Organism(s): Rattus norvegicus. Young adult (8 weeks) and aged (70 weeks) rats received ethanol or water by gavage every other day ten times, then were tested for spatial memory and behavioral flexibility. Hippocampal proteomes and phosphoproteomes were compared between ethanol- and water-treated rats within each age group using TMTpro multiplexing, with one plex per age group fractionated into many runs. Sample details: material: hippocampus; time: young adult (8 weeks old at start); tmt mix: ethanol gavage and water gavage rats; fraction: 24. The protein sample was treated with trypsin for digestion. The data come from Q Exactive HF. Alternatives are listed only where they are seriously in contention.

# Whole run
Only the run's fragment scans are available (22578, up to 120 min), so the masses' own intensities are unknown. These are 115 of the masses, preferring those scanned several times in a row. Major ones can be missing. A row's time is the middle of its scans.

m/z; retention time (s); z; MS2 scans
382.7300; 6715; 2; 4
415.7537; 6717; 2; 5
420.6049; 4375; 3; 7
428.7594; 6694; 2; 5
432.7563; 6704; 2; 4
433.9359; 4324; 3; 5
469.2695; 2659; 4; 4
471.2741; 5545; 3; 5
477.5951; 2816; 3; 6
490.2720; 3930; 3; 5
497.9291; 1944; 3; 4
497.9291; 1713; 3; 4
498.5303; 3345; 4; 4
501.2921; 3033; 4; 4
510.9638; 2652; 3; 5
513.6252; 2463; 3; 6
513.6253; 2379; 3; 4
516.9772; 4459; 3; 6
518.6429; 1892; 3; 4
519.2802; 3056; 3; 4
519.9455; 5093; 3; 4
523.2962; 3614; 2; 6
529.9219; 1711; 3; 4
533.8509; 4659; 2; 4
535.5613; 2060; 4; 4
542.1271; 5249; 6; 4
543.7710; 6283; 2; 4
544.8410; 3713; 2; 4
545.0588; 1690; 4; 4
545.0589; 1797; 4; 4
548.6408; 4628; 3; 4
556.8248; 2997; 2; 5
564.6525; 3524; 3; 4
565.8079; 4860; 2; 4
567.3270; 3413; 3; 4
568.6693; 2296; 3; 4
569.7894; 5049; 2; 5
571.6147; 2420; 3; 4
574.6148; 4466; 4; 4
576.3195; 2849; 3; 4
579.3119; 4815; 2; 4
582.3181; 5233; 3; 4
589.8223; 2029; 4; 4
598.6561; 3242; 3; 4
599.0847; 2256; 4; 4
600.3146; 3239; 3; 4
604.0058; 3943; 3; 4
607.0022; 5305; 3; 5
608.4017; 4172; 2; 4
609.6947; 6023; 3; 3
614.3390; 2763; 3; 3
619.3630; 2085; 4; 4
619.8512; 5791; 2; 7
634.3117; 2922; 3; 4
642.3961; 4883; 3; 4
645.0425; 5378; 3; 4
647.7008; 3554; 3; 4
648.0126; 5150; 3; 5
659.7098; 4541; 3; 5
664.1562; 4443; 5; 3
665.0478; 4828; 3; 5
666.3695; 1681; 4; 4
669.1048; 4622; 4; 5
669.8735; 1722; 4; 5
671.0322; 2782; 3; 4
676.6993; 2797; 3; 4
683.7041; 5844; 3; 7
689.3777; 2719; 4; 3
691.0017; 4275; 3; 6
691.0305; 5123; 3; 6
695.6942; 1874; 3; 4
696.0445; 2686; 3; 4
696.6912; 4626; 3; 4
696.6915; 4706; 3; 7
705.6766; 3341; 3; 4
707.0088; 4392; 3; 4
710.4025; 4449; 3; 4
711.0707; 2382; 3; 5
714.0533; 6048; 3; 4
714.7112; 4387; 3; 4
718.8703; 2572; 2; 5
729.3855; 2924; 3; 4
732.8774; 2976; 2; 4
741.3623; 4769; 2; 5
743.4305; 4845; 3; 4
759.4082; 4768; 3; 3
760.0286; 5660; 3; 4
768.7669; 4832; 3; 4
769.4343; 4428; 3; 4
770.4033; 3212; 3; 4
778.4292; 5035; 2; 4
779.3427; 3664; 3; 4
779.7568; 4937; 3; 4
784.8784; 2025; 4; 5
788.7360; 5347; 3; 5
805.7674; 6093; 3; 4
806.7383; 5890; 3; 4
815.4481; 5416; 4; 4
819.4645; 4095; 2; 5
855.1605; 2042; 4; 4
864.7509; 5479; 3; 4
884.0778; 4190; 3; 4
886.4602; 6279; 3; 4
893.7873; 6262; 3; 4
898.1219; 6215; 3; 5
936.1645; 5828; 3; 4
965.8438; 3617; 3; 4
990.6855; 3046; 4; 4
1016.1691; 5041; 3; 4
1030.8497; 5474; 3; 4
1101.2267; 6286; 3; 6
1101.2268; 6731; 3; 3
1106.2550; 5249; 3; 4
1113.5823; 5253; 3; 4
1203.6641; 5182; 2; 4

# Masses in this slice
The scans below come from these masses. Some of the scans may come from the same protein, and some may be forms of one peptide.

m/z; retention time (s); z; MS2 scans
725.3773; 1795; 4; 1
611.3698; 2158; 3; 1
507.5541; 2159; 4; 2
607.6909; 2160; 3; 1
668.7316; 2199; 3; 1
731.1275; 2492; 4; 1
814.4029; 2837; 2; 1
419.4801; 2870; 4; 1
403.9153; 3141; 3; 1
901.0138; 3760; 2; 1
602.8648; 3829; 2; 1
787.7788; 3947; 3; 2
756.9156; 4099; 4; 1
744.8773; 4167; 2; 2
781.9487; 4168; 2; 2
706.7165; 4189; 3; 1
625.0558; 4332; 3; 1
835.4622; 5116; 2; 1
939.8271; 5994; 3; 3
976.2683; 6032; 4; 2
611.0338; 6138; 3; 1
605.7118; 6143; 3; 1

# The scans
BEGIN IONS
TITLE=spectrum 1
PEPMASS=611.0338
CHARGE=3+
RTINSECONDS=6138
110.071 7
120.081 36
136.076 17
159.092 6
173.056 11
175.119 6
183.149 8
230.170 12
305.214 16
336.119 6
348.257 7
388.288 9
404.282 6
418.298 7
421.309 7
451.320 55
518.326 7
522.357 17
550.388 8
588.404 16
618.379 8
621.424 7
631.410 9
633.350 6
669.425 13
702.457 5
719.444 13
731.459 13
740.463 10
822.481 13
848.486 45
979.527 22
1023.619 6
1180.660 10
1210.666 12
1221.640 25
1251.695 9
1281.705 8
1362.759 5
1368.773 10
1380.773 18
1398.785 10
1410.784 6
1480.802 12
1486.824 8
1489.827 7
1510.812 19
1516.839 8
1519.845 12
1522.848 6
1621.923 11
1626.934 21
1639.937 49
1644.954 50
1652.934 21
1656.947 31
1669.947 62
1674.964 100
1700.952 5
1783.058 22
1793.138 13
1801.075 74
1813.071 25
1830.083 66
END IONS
Fragment ions: 305.214 = tag ion | 404.282 = b1 | 451.320 = y1 | 518.326 = b2 | 550.388 = y2 | 621.424 = y3 | 631.410 = b3 | 1210.666 = b8 | 1281.705 = b9 | 1362.759 = b10-H2O | 1380.773 = b10 | 1410.784 = y10-NH3
Ranked matches: {"(tmtpro)-VNLLSVLEAVK(tmtpro) + a calcium ion in place of two protons (+37.947 Da) (site open)": "low, 40%"}
From: Peroxiredoxin-like 2A (Prxl2a, Q6AXX6), if the peptide is right

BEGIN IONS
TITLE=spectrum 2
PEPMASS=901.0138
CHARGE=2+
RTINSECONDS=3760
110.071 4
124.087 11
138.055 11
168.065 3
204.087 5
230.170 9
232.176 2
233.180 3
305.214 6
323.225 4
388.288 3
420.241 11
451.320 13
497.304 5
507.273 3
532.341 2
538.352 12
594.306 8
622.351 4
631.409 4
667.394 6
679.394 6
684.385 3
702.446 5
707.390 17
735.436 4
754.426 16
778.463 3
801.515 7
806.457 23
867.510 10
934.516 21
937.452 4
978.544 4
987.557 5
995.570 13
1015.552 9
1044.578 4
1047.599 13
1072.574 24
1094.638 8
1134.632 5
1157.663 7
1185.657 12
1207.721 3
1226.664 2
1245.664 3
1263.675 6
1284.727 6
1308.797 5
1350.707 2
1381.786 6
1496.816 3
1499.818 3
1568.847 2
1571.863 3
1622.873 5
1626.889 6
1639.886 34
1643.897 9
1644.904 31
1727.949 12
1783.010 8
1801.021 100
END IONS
Fragment ions: 305.214 = tag ion | 420.241 = b1 | 451.320 = y1 | 507.273 = b2 | 538.352 = y2 | 594.306 = b3 | 667.394 = y3 | 679.394 = a4 | 707.390 = b4 | 754.426 = y4 | 778.463 = a5 | 806.457 = b5 | 867.510 = y5 | 934.516 = b6 | 978.544 = y6-NH3 | 995.570 = y6 | 1047.599 = b7 | 1094.638 = y7 | 1134.632 = b8 | 1207.721 = y8 | 1245.664 = b9-H2O | 1263.675 = b9 | 1350.707 = b10 | 1381.786 = y10 | 1801.021 = parent
Ranked matches: {"(tmtpro)-DSSLVQLSESK(tmtpro)": "very high, 99%"}
From: Calcium-binding and coiled-coil domain-containing protein 1 (Calcoco1, Q66HR5)

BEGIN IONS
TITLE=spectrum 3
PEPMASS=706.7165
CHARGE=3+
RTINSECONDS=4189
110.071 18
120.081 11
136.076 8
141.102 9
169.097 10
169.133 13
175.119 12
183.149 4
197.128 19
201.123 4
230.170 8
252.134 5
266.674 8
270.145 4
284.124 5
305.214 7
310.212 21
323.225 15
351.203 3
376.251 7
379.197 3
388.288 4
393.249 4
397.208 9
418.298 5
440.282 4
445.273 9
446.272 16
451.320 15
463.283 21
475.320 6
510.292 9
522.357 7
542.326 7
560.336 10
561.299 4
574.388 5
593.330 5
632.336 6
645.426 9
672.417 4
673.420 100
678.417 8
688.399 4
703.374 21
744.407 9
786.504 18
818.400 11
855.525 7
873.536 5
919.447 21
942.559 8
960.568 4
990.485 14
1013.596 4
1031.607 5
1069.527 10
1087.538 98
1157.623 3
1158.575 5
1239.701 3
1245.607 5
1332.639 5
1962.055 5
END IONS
Fragment ions: 141.102 = int(AP-CO) | 169.097 = int(AP) | 175.119 = y1 | 201.123 = int(LS) | 252.134 = int(PAT-H2O) | 270.145 = int(PAT) | 305.214 = tag ion | 376.251 = b1 | 445.273 = b2-H2O | 446.272 = y4 | 463.283 = b2 | 542.326 = b3-H2O | 560.336 = b3 | 561.299 = y5 | 632.336 = y6 | 645.426 = a4 | 673.420 = b4 | 703.374 = y7 | 786.504 = b5 | 818.400 = y8 | 855.525 = b6-H2O | 873.536 = b6 | 919.447 = y9 | 942.559 = b7-H2O | 960.568 = b7 | 990.485 = y10 | 1013.596 = b8-H2O | 1031.607 = b8 | 1069.527 = y11-H2O | 1087.538 = y11 | 1158.575 = y12 | 1245.607 = y13 | 1332.639 = y14
Ranked matches: {"(tmtpro)-ASPLLSSAPATDAADSIAR": "very high, 99%"}
From: Leucine rich repeats and calponin homology domain containing 3 (Lrch3, D3ZWD1)

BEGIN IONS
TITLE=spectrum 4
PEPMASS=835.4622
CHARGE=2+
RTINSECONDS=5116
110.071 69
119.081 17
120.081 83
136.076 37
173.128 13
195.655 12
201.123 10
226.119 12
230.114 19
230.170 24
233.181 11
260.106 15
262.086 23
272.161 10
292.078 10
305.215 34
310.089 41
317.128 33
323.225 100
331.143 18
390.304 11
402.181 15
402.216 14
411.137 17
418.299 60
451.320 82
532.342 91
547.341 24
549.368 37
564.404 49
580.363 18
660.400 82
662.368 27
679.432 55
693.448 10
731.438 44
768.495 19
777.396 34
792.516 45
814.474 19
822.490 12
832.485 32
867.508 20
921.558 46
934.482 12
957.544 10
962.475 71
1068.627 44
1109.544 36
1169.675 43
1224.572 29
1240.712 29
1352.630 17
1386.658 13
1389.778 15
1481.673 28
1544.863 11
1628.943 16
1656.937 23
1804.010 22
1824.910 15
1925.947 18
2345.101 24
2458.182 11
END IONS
Fragment ions: 120.081 = imm(F) | 260.106 = b2 | 305.215 = tag ion | 317.128 = b3 | 331.143 = int(C(cam)GL) | 402.181 = int(C(cam)GLA) | 451.320 = y1 | 564.404 = y2 | 679.432 = y3 | 792.516 = y4 | 921.558 = y5 | 1068.627 = y6 | 1169.675 = y7 | 1240.712 = y8
Ranked matches: {"VC(cam)GLATFEIDLK(tmtpro)": "very high, 99%"}
From: Density-regulated protein (Denr, B0BNB2)

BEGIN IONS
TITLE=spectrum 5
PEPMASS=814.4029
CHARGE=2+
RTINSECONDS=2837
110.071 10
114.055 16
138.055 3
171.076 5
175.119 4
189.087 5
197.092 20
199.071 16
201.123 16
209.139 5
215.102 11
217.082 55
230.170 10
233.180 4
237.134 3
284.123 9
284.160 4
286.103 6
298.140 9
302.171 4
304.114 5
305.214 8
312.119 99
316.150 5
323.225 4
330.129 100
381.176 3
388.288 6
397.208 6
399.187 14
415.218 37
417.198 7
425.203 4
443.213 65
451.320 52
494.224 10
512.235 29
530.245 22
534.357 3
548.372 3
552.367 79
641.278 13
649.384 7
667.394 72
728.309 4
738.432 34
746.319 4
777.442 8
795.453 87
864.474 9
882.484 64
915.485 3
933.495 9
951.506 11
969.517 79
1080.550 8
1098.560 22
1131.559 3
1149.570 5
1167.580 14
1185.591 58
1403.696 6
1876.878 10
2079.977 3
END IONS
Fragment ions: 114.055 = b1 | 189.087 = int(TD-CO) | 197.092 = b2-H2O | 199.071 = int(TD-H2O) | 201.123 = int(IS) | 215.102 = b2 | 217.082 = int(TD) | 286.103 = int(SES-H2O) | 298.140 = int(DIS-H2O) | 304.114 = int(SES) | 305.214 = tag ion | 312.119 = b3-H2O | 316.150 = int(DIS) | 330.129 = b3 | 415.218 = a4 | 417.198 = int(TDIS) | 425.203 = b4-H2O | 443.213 = b4 | 451.320 = y1 | 512.235 = b5-H2O | 530.245 = b5 | 534.357 = y2-H2O | 552.367 = y2 | 641.278 = b6-H2O | 649.384 = y3-H2O | 667.394 = y3 | 728.309 = b7-H2O | 738.432 = y4 | 746.319 = b7 | 777.442 = y5-H2O | 795.453 = y5 | 864.474 = y6-H2O | 882.484 = y6 | 951.506 = y7-H2O | 969.517 = y7 | 1080.550 = y8-H2O | 1098.560 = y8 | 1167.580 = y9-H2O | 1185.591 = y9
Ranked matches: {"(ac)-ATDISESSGADTK(tmtpro)": "very high, 99%"}
From: Density-regulated protein (Denr, B0BNB2)

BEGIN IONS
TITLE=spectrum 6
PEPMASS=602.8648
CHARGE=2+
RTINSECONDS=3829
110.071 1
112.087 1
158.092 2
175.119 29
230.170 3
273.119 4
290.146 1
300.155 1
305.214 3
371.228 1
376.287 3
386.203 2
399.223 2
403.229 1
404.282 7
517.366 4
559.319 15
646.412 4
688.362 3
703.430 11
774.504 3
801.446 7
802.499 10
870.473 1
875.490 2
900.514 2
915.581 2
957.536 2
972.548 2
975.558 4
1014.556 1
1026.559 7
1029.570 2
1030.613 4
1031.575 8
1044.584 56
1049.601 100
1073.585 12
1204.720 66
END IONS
Fragment ions: 112.087 = imm(R-NH3) | 158.092 = y1-NH3 | 175.119 = y1 | 273.119 = y2-NH3 | 290.146 = y2 | 300.155 = int(LEG) | 305.214 = tag ion | 376.287 = a1 | 386.203 = y3-NH3 | 399.223 = int(LEGV) | 403.229 = y3 | 404.282 = b1 | 517.366 = b2 | 559.319 = y5 | 646.412 = b3 | 688.362 = y6 | 703.430 = b4 | 774.504 = a5 | 801.446 = y7 | 802.499 = b5 | 915.581 = b6 | 1030.613 = b7 | 1204.720 = parent
Ranked matches: {"(tmtpro)-VLEGVIDR": "very high, 99%"}
From: E3 ubiquitin-protein ligase TRIM9 (Trim9, Q91ZY8)

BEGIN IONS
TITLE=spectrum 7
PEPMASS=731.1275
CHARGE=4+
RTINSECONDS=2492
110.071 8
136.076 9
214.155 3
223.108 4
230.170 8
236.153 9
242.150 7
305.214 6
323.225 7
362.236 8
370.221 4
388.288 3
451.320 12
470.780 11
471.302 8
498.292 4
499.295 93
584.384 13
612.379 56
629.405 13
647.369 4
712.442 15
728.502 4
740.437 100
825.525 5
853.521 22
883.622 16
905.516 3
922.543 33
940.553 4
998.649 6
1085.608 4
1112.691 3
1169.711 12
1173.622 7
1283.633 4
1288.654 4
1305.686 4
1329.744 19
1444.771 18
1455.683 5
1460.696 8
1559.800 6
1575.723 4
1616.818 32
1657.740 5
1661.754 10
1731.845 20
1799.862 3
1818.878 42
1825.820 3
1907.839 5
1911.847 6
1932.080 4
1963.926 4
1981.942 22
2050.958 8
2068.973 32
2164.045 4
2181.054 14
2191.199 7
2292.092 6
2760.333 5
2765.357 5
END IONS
Fragment ions: 110.071 = imm(H) | 136.076 = imm(Y) | 214.155 = int(IQ-CO) | 242.150 = int(IQ) | 305.214 = tag ion | 362.236 = b1 | 451.320 = y1 | 470.780 = b6 2+ | 471.302 = a2 | 499.295 = b2 | 584.384 = a3 | 612.379 = b3 | 712.442 = a4 | 740.437 = b4 | 825.525 = a5 | 853.521 = b5 | 883.622 = y2 | 922.543 = b6-H2O | 940.553 = b6 | 998.649 = y3 | 1085.608 = b7-H2O | 1112.691 = y4 | 1169.711 = y5 | 1173.622 = b8-NH3 | 1288.654 = b9-NH3 | 1305.686 = b9 | 1329.744 = y6 | 1444.771 = y7 | 1460.696 = b11-NH3 | 1559.800 = y8 | 1575.723 = b12-NH3 | 1616.818 = y9 | 1731.845 = y10 | 1818.878 = y11 | 1963.926 = y12-H2O | 1981.942 = y12 | 2050.958 = y13-H2O | 2068.973 = y13 | 2164.045 = y14-H2O | 2292.092 = y15-H2O
Ranked matches: {"(tmtpro)-GHIQLSYSDGDDC(cam)GNDK(tmtpro)K(tmtpro)": "very high, 99%"}
From: Cation-independent mannose-6-phosphate receptor (Igf2r, G3V824)

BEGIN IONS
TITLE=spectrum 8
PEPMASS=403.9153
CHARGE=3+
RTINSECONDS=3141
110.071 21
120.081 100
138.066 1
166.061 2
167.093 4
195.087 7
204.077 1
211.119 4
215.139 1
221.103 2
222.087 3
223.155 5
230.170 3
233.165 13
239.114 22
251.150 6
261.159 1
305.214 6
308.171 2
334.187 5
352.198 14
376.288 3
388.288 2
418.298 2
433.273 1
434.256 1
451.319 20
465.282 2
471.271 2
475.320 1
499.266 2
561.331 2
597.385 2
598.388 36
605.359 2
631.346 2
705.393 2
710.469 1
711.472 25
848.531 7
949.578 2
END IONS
Fragment ions: no ion series assigned
Ranked matches: no reliable match

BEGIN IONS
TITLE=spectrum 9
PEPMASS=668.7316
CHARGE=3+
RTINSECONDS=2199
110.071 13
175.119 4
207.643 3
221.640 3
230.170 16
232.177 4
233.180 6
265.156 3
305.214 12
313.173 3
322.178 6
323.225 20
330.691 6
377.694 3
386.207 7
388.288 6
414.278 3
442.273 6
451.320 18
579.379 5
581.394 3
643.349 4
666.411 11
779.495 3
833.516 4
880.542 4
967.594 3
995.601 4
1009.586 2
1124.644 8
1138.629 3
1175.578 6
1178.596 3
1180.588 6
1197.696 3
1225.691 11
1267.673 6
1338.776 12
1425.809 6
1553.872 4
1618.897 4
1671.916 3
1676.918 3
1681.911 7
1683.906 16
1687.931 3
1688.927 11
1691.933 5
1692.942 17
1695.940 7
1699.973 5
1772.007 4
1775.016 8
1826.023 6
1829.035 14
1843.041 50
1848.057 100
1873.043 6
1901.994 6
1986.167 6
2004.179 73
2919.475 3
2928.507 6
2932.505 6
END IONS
Fragment ions: 305.214 = tag ion | 451.320 = y1 | 579.379 = y2 | 666.411 = y3 | 779.495 = y4 | 880.542 = y5 | 995.601 = b3 | 1009.586 = y6 | 1124.644 = b4 | 1138.629 = y7 | 1197.696 = a5 | 1225.691 = b5 | 1267.673 = y8 | 1338.776 = b6 | 1425.809 = b7 | 1553.872 = b8 | 2004.179 = parent
Ranked matches: {"(tmtpro)-K(tmtpro)EEETLSQK(tmtpro)": "very high, 99%"}
From: AT-rich interactive domain-containing protein 5B (Arid5b, A0ABK0LK89)

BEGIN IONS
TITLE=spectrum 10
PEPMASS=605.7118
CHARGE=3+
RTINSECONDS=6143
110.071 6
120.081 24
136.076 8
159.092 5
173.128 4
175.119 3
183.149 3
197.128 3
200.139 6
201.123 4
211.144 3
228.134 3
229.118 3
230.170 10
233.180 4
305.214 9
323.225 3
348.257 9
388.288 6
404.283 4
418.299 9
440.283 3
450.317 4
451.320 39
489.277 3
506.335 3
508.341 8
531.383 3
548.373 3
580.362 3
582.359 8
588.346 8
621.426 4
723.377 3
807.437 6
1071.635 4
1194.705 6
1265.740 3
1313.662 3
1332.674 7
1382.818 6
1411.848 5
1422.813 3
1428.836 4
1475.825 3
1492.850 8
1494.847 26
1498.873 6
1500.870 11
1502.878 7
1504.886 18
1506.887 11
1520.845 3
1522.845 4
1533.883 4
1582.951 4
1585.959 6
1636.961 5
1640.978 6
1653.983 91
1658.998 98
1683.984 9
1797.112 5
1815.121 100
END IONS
Fragment ions: no ion series assigned
Ranked matches: unidentified

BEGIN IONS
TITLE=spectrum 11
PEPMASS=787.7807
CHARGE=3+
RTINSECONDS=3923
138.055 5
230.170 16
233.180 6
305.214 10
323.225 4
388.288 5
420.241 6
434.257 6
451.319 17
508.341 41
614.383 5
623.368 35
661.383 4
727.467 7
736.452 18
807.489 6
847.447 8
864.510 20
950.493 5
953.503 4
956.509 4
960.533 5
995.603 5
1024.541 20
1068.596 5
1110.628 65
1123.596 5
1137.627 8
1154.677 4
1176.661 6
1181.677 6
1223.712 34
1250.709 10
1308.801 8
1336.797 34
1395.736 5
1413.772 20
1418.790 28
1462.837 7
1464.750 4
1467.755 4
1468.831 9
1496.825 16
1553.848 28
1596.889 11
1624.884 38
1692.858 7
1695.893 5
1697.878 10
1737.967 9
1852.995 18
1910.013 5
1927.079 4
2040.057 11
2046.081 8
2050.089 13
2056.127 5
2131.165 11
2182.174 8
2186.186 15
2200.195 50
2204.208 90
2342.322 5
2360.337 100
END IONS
Fragment ions: 305.214 = tag ion | 434.257 = b1 | 451.319 = y1 | 508.341 = y2 | 623.368 = y3 | 736.452 = y4 | 807.489 = y5 | 864.510 = y6 | 995.603 = b3 | 1024.541 = y7 | 1110.628 = b4 | 1137.627 = y8 | 1223.712 = b5 | 1250.709 = y9 | 1308.801 = a6 | 1336.797 = b6 | 1468.831 = a7 | 1496.825 = b7 | 1553.848 = b8 | 1596.889 = a9 | 1624.884 = b9 | 1737.967 = b10 | 1852.995 = b11 | 1910.013 = b12 | 1927.079 = y12 | 2360.337 = parent
Ranked matches: {"(tmtpro)-EK(tmtpro)EDLLC(cam)GAIDGK(tmtpro) with an M+1 precursor": "very high, 99%"}
From: Cation-independent mannose-6-phosphate receptor (Igf2r, G3V824)

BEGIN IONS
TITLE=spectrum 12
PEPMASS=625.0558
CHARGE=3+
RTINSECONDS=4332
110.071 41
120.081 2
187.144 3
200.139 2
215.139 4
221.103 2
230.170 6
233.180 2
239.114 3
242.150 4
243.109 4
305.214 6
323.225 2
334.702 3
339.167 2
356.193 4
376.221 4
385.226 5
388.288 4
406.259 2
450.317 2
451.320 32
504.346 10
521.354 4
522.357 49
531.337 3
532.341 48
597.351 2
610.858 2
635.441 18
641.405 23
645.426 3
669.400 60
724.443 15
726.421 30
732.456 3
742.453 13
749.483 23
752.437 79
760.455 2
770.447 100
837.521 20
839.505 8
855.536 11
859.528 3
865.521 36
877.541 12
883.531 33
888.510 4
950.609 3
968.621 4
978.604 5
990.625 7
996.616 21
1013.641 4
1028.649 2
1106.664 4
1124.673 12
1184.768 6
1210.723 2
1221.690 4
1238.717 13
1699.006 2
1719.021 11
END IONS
Fragment ions: 110.071 = imm(H) | 187.144 = int(TL-CO) | 215.139 = int(TL) | 221.103 = int(HT-H2O) | 239.114 = int(HT) | 242.150 = int(LQ) | 243.109 = int(QN) | 305.214 = tag ion | 356.193 = int(LQN) | 451.320 = y1 | 504.346 = a2 | 522.357 = y2 | 532.341 = b2 | 610.858 = b8-H2O 2+ | 635.441 = y3 | 641.405 = a3 | 669.400 = b3 | 732.456 = y4-NH3 | 742.453 = a4 | 749.483 = y4 | 752.437 = b4-H2O | 770.447 = b4 | 855.536 = a5 | 865.521 = b5-H2O | 877.541 = y5 | 883.531 = b5 | 968.621 = a6 | 978.604 = b6-H2O | 990.625 = y6 | 996.616 = b6 | 1106.664 = b7-H2O | 1124.673 = b7 | 1210.723 = a8 | 1221.690 = b8-NH3 | 1238.717 = b8
Ranked matches: {"(tmtpro)-NIHTLLQNLAK(tmtpro)": "very high, 99%"}
From: BDNF/NT-3 growth factors receptor (Ntrk2, Q63604)

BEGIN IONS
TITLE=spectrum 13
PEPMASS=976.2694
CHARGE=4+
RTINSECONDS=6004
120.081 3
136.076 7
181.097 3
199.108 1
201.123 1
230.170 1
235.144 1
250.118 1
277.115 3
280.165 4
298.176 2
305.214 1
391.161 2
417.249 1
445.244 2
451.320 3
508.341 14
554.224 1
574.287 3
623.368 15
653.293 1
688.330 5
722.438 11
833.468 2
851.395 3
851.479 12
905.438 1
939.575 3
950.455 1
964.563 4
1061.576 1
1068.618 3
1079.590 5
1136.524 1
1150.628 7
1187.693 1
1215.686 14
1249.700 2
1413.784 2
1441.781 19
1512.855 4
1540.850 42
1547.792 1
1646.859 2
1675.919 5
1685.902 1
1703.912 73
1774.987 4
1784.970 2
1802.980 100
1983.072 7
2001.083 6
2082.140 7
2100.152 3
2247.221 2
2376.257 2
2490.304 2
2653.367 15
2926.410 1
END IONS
Fragment ions: 120.081 = imm(F) | 136.076 = imm(Y) | 181.097 = int(PT-H2O) | 199.108 = int(PT) | 201.123 = int(TV) | 280.165 = int(VPT-H2O) | 298.176 = int(VPT) | 305.214 = tag ion | 391.161 = int(FEN) | 445.244 = int(PTVF) | 451.320 = y1 | 508.341 = y2 | 554.224 = int(FENY) | 574.287 = int(PTVFE) | 623.368 = y3 | 688.330 = int(PTVFEN) | 722.438 = y4 | 833.468 = y5-H2O | 851.479 = y5 | 939.575 = b3 | 964.563 = y6 | 1061.576 = y7-H2O | 1068.618 = b4 | 1079.590 = y7 | 1150.628 = y8 | 1187.693 = a5 | 1215.686 = b5 | 1249.700 = y9 | 1413.784 = a7 | 1441.781 = b7 | 1512.855 = a8 | 1540.850 = b8 | 1675.919 = a9 | 1685.902 = b9-H2O | 1703.912 = b9 | 1774.987 = a10 | 1784.970 = b10-H2O | 1802.980 = b10 | 1983.072 = b12-H2O | 2001.083 = b12 | 2082.140 = b13-H2O | 2100.152 = b13 | 2247.221 = b14 | 2376.257 = b15 | 2490.304 = b16 | 2653.367 = b17
Ranked matches: {"(tmtpro)-SK(tmtpro)DEFPEVYVPTVFENYVADIEVDGK(tmtpro)": "very high, 99%"}
From: Rho-related GTP-binding protein RhoB (Rhob, P62747)

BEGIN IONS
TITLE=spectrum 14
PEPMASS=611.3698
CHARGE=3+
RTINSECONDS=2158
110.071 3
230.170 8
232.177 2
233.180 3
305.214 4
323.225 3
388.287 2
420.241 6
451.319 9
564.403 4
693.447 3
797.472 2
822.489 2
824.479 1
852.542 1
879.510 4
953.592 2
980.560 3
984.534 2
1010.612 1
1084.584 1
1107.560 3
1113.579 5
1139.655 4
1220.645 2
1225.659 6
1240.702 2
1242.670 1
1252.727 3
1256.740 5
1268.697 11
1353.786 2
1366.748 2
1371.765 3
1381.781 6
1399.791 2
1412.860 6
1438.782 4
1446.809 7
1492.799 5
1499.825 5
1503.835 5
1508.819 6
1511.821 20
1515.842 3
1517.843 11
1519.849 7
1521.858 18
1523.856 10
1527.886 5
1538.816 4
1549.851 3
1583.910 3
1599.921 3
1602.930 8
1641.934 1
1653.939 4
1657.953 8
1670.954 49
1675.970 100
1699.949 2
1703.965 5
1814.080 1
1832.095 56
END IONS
Fragment ions: 305.214 = tag ion | 420.241 = b1 | 451.319 = y1 | 564.403 = y2 | 693.447 = y3 | 822.489 = y4 | 852.542 = b2 | 879.510 = y5 | 953.592 = b3 | 980.560 = y6 | 1010.612 = b4 | 1139.655 = b5 | 1240.702 = a6 | 1268.697 = b6 | 1353.786 = a7 | 1381.781 = b7 | 1412.860 = y7 | 1832.095 = parent
Ranked matches: {"(tmtpro)-DK(tmtpro)TGEEIK(tmtpro)": "high, 90%"}
From: ATP synthase mitochondrial F1 complex assembly factor 1 (Predicted), isoform CRA_a (Atpaf1, A6JZ48)

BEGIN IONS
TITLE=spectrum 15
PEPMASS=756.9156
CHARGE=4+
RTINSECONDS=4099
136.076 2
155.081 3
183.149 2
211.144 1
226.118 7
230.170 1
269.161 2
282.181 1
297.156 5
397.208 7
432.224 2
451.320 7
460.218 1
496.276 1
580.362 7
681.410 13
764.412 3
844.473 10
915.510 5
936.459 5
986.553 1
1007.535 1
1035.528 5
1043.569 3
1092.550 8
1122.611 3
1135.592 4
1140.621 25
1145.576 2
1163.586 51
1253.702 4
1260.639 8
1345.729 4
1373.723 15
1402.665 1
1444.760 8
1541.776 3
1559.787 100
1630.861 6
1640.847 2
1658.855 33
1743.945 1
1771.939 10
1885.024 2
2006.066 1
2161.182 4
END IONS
Fragment ions: 136.076 = imm(Y) | 155.081 = int(PG) | 183.149 = int(PI-CO) | 211.144 = int(PI) | 226.118 = int(GAP) | 282.181 = int(API) | 297.156 = int(PGAA) | 397.208 = int(PIAD) | 451.320 = y1 | 460.218 = b6-NH3 2+ | 496.276 = int(PIADV) | 580.362 = y2 | 681.410 = y3 | 764.412 = b4 | 844.473 = y4 | 915.510 = y5 | 936.459 = b6 | 986.553 = y6 | 1007.535 = a7 | 1035.528 = b7 | 1043.569 = y7 | 1092.550 = b8 | 1122.611 = y8-H2O | 1135.592 = a9 | 1140.621 = y8 | 1145.576 = b9-H2O | 1163.586 = b9 | 1253.702 = y9 | 1260.639 = b10 | 1345.729 = a11 | 1373.723 = b11 | 1444.760 = b12 | 1541.776 = b13-H2O | 1559.787 = b13 | 1630.861 = a14 | 1640.847 = b14-H2O | 1658.855 = b14 | 1743.945 = a15 | 1771.939 = b15 | 1885.024 = b16
Ranked matches: {"(tmtpro)-QGHHGDVGAPIADVILPGAAYTEK(tmtpro)": "very high, 99%"}
From: NADH-ubiquinone oxidoreductase 75 kDa subunit, mitochondrial (Ndufs1, Q66HF1)

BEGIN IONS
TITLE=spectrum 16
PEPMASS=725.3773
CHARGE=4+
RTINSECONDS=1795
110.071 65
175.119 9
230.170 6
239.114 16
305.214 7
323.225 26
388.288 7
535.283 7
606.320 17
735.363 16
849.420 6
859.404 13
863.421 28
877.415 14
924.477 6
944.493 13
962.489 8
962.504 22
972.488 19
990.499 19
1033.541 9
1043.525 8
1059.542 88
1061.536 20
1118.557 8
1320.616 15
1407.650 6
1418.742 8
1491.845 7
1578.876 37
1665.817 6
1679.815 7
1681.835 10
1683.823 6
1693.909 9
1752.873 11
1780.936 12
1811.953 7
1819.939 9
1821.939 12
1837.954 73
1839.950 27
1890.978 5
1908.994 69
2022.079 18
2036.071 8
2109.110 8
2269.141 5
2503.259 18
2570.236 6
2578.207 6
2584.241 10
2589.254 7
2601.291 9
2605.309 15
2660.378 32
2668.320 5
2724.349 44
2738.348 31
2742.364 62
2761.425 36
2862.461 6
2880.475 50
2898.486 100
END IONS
Fragment ions: 110.071 = imm(H) | 175.119 = y1 | 305.214 = tag ion | 535.283 = y5 | 606.320 = y6 | 735.363 = y7 | 849.420 = a5 | 859.404 = b5-H2O | 863.421 = y8 | 877.415 = b5 | 962.489 = y9 | 962.504 = a6 | 972.488 = b6-H2O | 990.499 = b6 | 1033.541 = a7 | 1043.525 = b7-H2O | 1059.542 = y10 | 1061.536 = b7 | 1118.557 = b8 | 1320.616 = b10 | 1407.650 = b11 | 1491.845 = y11 | 1578.876 = y12 | 1693.909 = y13 | 1780.936 = y14 | 1811.953 = a12 | 1819.939 = y15-H2O | 1821.939 = b12-H2O | 1837.954 = y15 | 1839.950 = b12 | 1890.978 = y16-H2O | 1908.994 = y16 | 2022.079 = y17 | 2036.071 = b14 | 2109.110 = y18 | 2269.141 = y19 | 2898.486 = parent
Ranked matches: {"(tmtpro)-HTSC(cam)SLAGSDSK(tmtpro)PVQEASSVSR": "very high, 99%"}
From: Stromal interaction molecule 2 (Stim2, A0A8I6A6S4)

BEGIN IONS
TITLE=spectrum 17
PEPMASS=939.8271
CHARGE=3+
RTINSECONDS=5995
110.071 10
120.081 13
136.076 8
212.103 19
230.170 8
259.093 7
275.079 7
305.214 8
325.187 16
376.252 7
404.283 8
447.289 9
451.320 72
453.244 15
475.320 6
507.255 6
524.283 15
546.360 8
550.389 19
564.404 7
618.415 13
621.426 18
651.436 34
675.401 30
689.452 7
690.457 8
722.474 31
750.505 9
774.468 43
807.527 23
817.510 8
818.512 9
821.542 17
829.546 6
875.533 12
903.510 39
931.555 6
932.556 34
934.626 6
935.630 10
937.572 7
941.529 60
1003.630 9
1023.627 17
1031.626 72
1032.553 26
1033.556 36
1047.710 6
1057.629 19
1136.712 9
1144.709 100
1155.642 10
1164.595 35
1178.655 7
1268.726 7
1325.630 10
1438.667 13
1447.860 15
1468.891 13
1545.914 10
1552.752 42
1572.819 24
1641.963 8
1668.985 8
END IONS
Fragment ions: 305.214 = tag ion | 376.252 = b1 | 451.320 = y1 | 475.320 = b2 | 546.360 = b3 | 550.389 = y2 | 651.436 = y3 | 675.401 = b4 | 750.505 = y4 | 774.468 = b5 | 807.527 = y5 | 903.510 = b6 | 1032.553 = b7
Ranked matches: {"(tmtpro)-AVAEVEEMC(cam)NILSMEGVTVK(tmtpro)": "very high, 99%"}
From: Glycine amidinotransferase, mitochondrial (Gatm, P50442)

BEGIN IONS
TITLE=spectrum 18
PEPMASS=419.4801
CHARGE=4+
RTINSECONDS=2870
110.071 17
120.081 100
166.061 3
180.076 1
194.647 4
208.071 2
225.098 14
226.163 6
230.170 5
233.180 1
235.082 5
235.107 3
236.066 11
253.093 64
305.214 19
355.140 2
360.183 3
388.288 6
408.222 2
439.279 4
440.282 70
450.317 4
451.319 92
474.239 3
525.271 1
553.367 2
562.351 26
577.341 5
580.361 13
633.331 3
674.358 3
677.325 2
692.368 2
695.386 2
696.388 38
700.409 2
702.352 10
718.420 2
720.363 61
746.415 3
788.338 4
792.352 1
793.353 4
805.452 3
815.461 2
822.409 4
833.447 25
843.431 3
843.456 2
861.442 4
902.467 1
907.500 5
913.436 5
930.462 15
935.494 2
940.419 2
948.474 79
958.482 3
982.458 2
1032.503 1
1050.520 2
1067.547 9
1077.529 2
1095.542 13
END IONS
Fragment ions: 110.071 = imm(H) | 120.081 = imm(F) | 226.163 = y1 2+ | 305.214 = tag ion | 408.222 = b4-H2O 2+ | 451.319 = y1 | 562.351 = y2-H2O | 580.361 = y2 | 692.368 = a3 | 702.352 = b3-H2O | 720.363 = b3 | 805.452 = a4 | 833.447 = b4 | 930.462 = b5-H2O | 948.474 = b5 | 1067.547 = a6 | 1077.529 = b6-H2O | 1095.542 = b6
Ranked matches: {"(tmtpro)-DHYLDFEK(tmtpro)": "high, 95%"}
From: Pleckstrin and Sec7 domain containing 3 (Psd3, D4A404)

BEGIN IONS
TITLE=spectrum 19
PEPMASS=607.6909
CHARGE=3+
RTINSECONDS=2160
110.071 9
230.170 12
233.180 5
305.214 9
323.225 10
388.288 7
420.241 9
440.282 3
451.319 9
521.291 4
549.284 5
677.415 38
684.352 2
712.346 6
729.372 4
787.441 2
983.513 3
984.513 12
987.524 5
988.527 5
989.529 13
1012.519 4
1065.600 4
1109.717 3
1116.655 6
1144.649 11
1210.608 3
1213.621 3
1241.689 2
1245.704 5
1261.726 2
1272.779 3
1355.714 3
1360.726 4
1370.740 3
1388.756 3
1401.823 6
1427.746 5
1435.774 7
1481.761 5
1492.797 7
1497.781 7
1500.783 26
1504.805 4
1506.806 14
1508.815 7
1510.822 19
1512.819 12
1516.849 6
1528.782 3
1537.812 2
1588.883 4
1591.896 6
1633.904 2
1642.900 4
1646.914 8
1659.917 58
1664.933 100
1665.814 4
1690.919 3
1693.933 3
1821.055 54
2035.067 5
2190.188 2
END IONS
Fragment ions: 305.214 = tag ion | 420.241 = b1 | 451.319 = y1 | 521.291 = a2 | 549.284 = b2 | 677.415 = y3 | 684.352 = a3 | 712.346 = b3 | 1109.717 = y4 | 1116.655 = a4 | 1144.649 = b4 | 1272.779 = y5 | 1370.740 = b6 | 1401.823 = y6 | 1821.055 = parent
Ranked matches: {"(tmtpro)-DEYK(tmtpro)PEK(tmtpro)": "very high, 99%"}
From: Pleckstrin and Sec7 domain containing 3 (Psd3, D4A404)

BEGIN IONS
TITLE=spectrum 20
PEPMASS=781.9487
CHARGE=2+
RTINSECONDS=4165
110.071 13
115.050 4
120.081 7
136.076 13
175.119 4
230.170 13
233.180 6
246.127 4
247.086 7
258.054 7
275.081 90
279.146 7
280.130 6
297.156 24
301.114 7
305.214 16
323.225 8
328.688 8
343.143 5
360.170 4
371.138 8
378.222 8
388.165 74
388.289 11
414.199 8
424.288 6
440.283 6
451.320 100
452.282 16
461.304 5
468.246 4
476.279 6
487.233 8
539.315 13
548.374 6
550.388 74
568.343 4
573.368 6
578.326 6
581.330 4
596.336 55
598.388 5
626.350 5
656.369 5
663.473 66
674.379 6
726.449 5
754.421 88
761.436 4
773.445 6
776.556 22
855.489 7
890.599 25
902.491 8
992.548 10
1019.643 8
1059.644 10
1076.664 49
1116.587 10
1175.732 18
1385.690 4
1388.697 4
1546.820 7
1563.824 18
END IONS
Fragment ions: 247.086 = a2 | 258.054 = b2-NH3 | 275.081 = b2 | 301.114 = int(GEN) | 305.214 = tag ion | 360.170 = a3 | 371.138 = b3-NH3 | 388.165 = b3 | 414.199 = int(GENL) | 440.283 = int(NLLV) | 451.320 = y1 | 487.233 = b4 | 550.388 = y2 | 663.473 = y3 | 776.556 = y4 | 890.599 = y5 | 1019.643 = y6 | 1059.644 = y7-NH3 | 1076.664 = y7 | 1175.732 = y8
Ranked matches: {"NC(cam)LVGENLLVK(tmtpro)": "very high, 99%"}
From: BDNF/NT-3 growth factors receptor (Ntrk2, Q63604)

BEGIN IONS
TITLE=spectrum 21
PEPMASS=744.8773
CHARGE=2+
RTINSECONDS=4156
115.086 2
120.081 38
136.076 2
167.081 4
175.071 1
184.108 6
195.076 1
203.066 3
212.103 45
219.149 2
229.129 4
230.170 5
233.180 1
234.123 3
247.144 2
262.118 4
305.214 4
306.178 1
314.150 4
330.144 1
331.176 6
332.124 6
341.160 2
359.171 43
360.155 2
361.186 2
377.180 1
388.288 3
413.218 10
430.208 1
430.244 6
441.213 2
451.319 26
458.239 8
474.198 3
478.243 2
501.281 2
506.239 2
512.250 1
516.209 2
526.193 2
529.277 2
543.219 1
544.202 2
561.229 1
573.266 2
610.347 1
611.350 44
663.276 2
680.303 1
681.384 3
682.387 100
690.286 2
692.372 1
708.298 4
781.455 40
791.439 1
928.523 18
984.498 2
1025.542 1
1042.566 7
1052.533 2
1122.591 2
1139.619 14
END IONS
Fragment ions: 120.081 = imm(F) | 175.071 = a2 | 184.108 = int(PN-CO) | 203.066 = b2 | 212.103 = int(PN) | 219.149 = int(FV-CO) | 234.123 = int(NF-CO) | 247.144 = int(FV) | 262.118 = int(NF) | 305.214 = tag ion | 332.124 = b3-H2O | 359.171 = int(FPN) | 361.186 = int(NFV) | 451.319 = y1 | 458.239 = int(PNFV) | 506.239 = int(FPNF) | 529.277 = int(PNFVA) | 543.219 = b5-H2O | 544.202 = b5-NH3 | 561.229 = b5 | 611.350 = y2 | 680.303 = a6 | 682.387 = y3 | 690.286 = b6-H2O | 708.298 = b6 | 781.455 = y4 | 928.523 = y5 | 1025.542 = y6-NH3 | 1042.566 = y6 | 1122.591 = y7-NH3 | 1139.619 = y7
Ranked matches: {"DSFPNFVAC(cam)K(tmtpro)": "very high, 99%"}
From: NADH dehydrogenase [ubiquinone] 1 beta subcomplex subunit 7 (Ndufb7, D3ZLT1)

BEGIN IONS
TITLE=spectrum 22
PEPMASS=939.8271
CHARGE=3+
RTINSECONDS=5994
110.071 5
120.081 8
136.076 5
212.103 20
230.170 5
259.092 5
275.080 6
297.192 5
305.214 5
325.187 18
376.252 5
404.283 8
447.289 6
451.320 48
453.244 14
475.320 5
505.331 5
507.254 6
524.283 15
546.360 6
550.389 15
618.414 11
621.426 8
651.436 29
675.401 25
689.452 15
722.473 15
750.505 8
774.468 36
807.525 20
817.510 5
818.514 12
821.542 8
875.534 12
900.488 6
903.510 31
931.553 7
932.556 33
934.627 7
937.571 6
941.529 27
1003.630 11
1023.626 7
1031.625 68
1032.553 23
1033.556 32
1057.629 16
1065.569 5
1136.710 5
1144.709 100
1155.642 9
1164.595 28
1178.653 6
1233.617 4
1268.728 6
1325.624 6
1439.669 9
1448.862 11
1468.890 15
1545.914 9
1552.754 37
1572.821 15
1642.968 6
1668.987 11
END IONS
Same precursor as scan 17 and at about the same time. Recurring here: scan 17's b5, b6, b7, y1, y2, y3, y4 and y5.
Fragment ions: 305.214 = tag ion | 376.252 = b1 | 451.320 = y1 | 475.320 = b2 | 546.360 = b3 | 550.389 = y2 | 651.436 = y3 | 675.401 = b4 | 750.505 = y4 | 774.468 = b5 | 807.525 = y5 | 903.510 = b6 | 1032.553 = b7
Ranked matches: {"(tmtpro)-AVAEVEEMC(cam)NILSMEGVTVK(tmtpro)": "very high, 99%"}
From: Glycine amidinotransferase, mitochondrial (Gatm, P50442)

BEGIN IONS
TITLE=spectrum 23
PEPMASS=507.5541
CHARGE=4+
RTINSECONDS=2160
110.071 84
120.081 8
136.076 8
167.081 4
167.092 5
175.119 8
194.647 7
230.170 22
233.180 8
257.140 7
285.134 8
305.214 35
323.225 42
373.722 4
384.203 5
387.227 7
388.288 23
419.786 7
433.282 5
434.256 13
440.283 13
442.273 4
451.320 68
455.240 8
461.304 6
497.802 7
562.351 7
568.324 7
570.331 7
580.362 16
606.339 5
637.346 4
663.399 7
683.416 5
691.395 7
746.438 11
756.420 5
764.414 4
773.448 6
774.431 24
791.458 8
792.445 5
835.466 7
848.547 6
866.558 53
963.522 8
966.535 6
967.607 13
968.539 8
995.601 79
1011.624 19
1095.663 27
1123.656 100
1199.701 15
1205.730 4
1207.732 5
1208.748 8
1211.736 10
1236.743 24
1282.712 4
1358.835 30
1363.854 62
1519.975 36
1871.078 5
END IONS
Fragment ions: 305.214 = tag ion | 387.227 = y4-H2O 2+ | 434.256 = b1 | 451.320 = y1 | 562.351 = y2-H2O | 580.362 = y2 | 663.399 = y3 | 773.448 = y4-H2O | 774.431 = y4-NH3 | 791.458 = y4 | 848.547 = b2-H2O | 866.558 = b2 | 967.607 = a3 | 995.601 = b3 | 1095.663 = a4 | 1123.656 = b4 | 1208.748 = a5 | 1236.743 = b5
Ranked matches: {"(tmtpro)-EK(tmtpro)EQLQT(-h2o)EK(tmtpro)": "high, 90%"}
From: Calcium-binding and coiled-coil domain-containing protein 1 (Calcoco1, Q66HR5)

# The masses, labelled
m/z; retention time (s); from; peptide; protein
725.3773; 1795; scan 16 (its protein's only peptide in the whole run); (tmtpro)-HTSC(cam)SLAGSDSK(tmtpro)PVQEASSVSR; Stim2 (rests on one peptide)
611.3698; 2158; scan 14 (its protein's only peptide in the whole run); (tmtpro)-DK(tmtpro)TGEEIK(tmtpro); Atpaf1 (rests on one peptide)
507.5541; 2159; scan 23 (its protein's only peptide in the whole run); (tmtpro)-EK(tmtpro)EQLQT(-h2o)EK(tmtpro); Calcoco1 (rests on one peptide)
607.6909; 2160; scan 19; (tmtpro)-DEYK(tmtpro)PEK(tmtpro); Psd3
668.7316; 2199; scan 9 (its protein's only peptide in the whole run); (tmtpro)-K(tmtpro)EEETLSQK(tmtpro); Arid5b (rests on one peptide)
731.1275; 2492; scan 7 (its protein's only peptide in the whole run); (tmtpro)-GHIQLSYSDGDDC(cam)GNDK(tmtpro)K(tmtpro); Igf2r (rests on one peptide)
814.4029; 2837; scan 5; (ac)-ATDISESSGADTK(tmtpro); Denr
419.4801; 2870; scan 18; (tmtpro)-DHYLDFEK(tmtpro); Psd3
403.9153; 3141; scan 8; no label; -
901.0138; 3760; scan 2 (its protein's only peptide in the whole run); (tmtpro)-DSSLVQLSESK(tmtpro); Calcoco1 (rests on one peptide)
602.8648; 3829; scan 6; (tmtpro)-VLEGVIDR; Trim9
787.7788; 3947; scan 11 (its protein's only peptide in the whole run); (tmtpro)-EK(tmtpro)EDLLC(cam)GAIDGK(tmtpro) with an M+1 precursor; Igf2r (rests on one peptide)
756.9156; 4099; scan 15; (tmtpro)-QGHHGDVGAPIADVILPGAAYTEK(tmtpro); Ndufs1
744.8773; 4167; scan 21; DSFPNFVAC(cam)K(tmtpro); Ndufb7
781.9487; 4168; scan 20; NC(cam)LVGENLLVK(tmtpro); Ntrk2
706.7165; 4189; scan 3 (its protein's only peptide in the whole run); (tmtpro)-ASPLLSSAPATDAADSIAR; Lrch3 (rests on one peptide)
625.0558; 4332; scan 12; (tmtpro)-NIHTLLQNLAK(tmtpro); Ntrk2
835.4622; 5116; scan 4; VC(cam)GLATFEIDLK(tmtpro); Denr
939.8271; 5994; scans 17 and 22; (tmtpro)-AVAEVEEMC(cam)NILSMEGVTVK(tmtpro); Gatm
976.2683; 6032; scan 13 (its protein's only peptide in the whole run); (tmtpro)-SK(tmtpro)DEFPEVYVPTVFENYVADIEVDGK(tmtpro); Rhob (rests on one peptide)
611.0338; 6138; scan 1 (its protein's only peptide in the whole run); (tmtpro)-VNLLSVLEAVK(tmtpro) with a calcium ion in place of two protons (+37.947 Da) (unlocalised) (only a guess); Prxl2a, if the peptide is right (rests on one peptide)
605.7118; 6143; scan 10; no label; -

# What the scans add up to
- Scans 2 and 23: 2 peptides of Calcium-binding and coiled-coil domain-containing protein 1 (Calcoco1, Q66HR5). These scans cover residues 459-469 and 485-493 of its 691 residues.
- Scans 4 and 5: 2 peptides of Density-regulated protein (Denr, B0BNB2). These scans cover residues 2-14 and 127-138 of its 194 residues.
- Scans 7 and 11: 2 peptides of Cation-independent mannose-6-phosphate receptor (Igf2r, G3V824). These scans cover residues 462-474 and 553-570 of its 2481 residues.
- Scans 12 and 20: 2 peptides of BDNF/NT-3 growth factors receptor (Ntrk2, Q63604). These scans cover residues 680-690 and 801-811 of its 821 residues.
- Scans 18 and 19: 2 peptides of Pleckstrin and Sec7 domain containing 3 (Psd3, D4A404). These scans cover residues 157-163 and 299-306 of its 376 residues.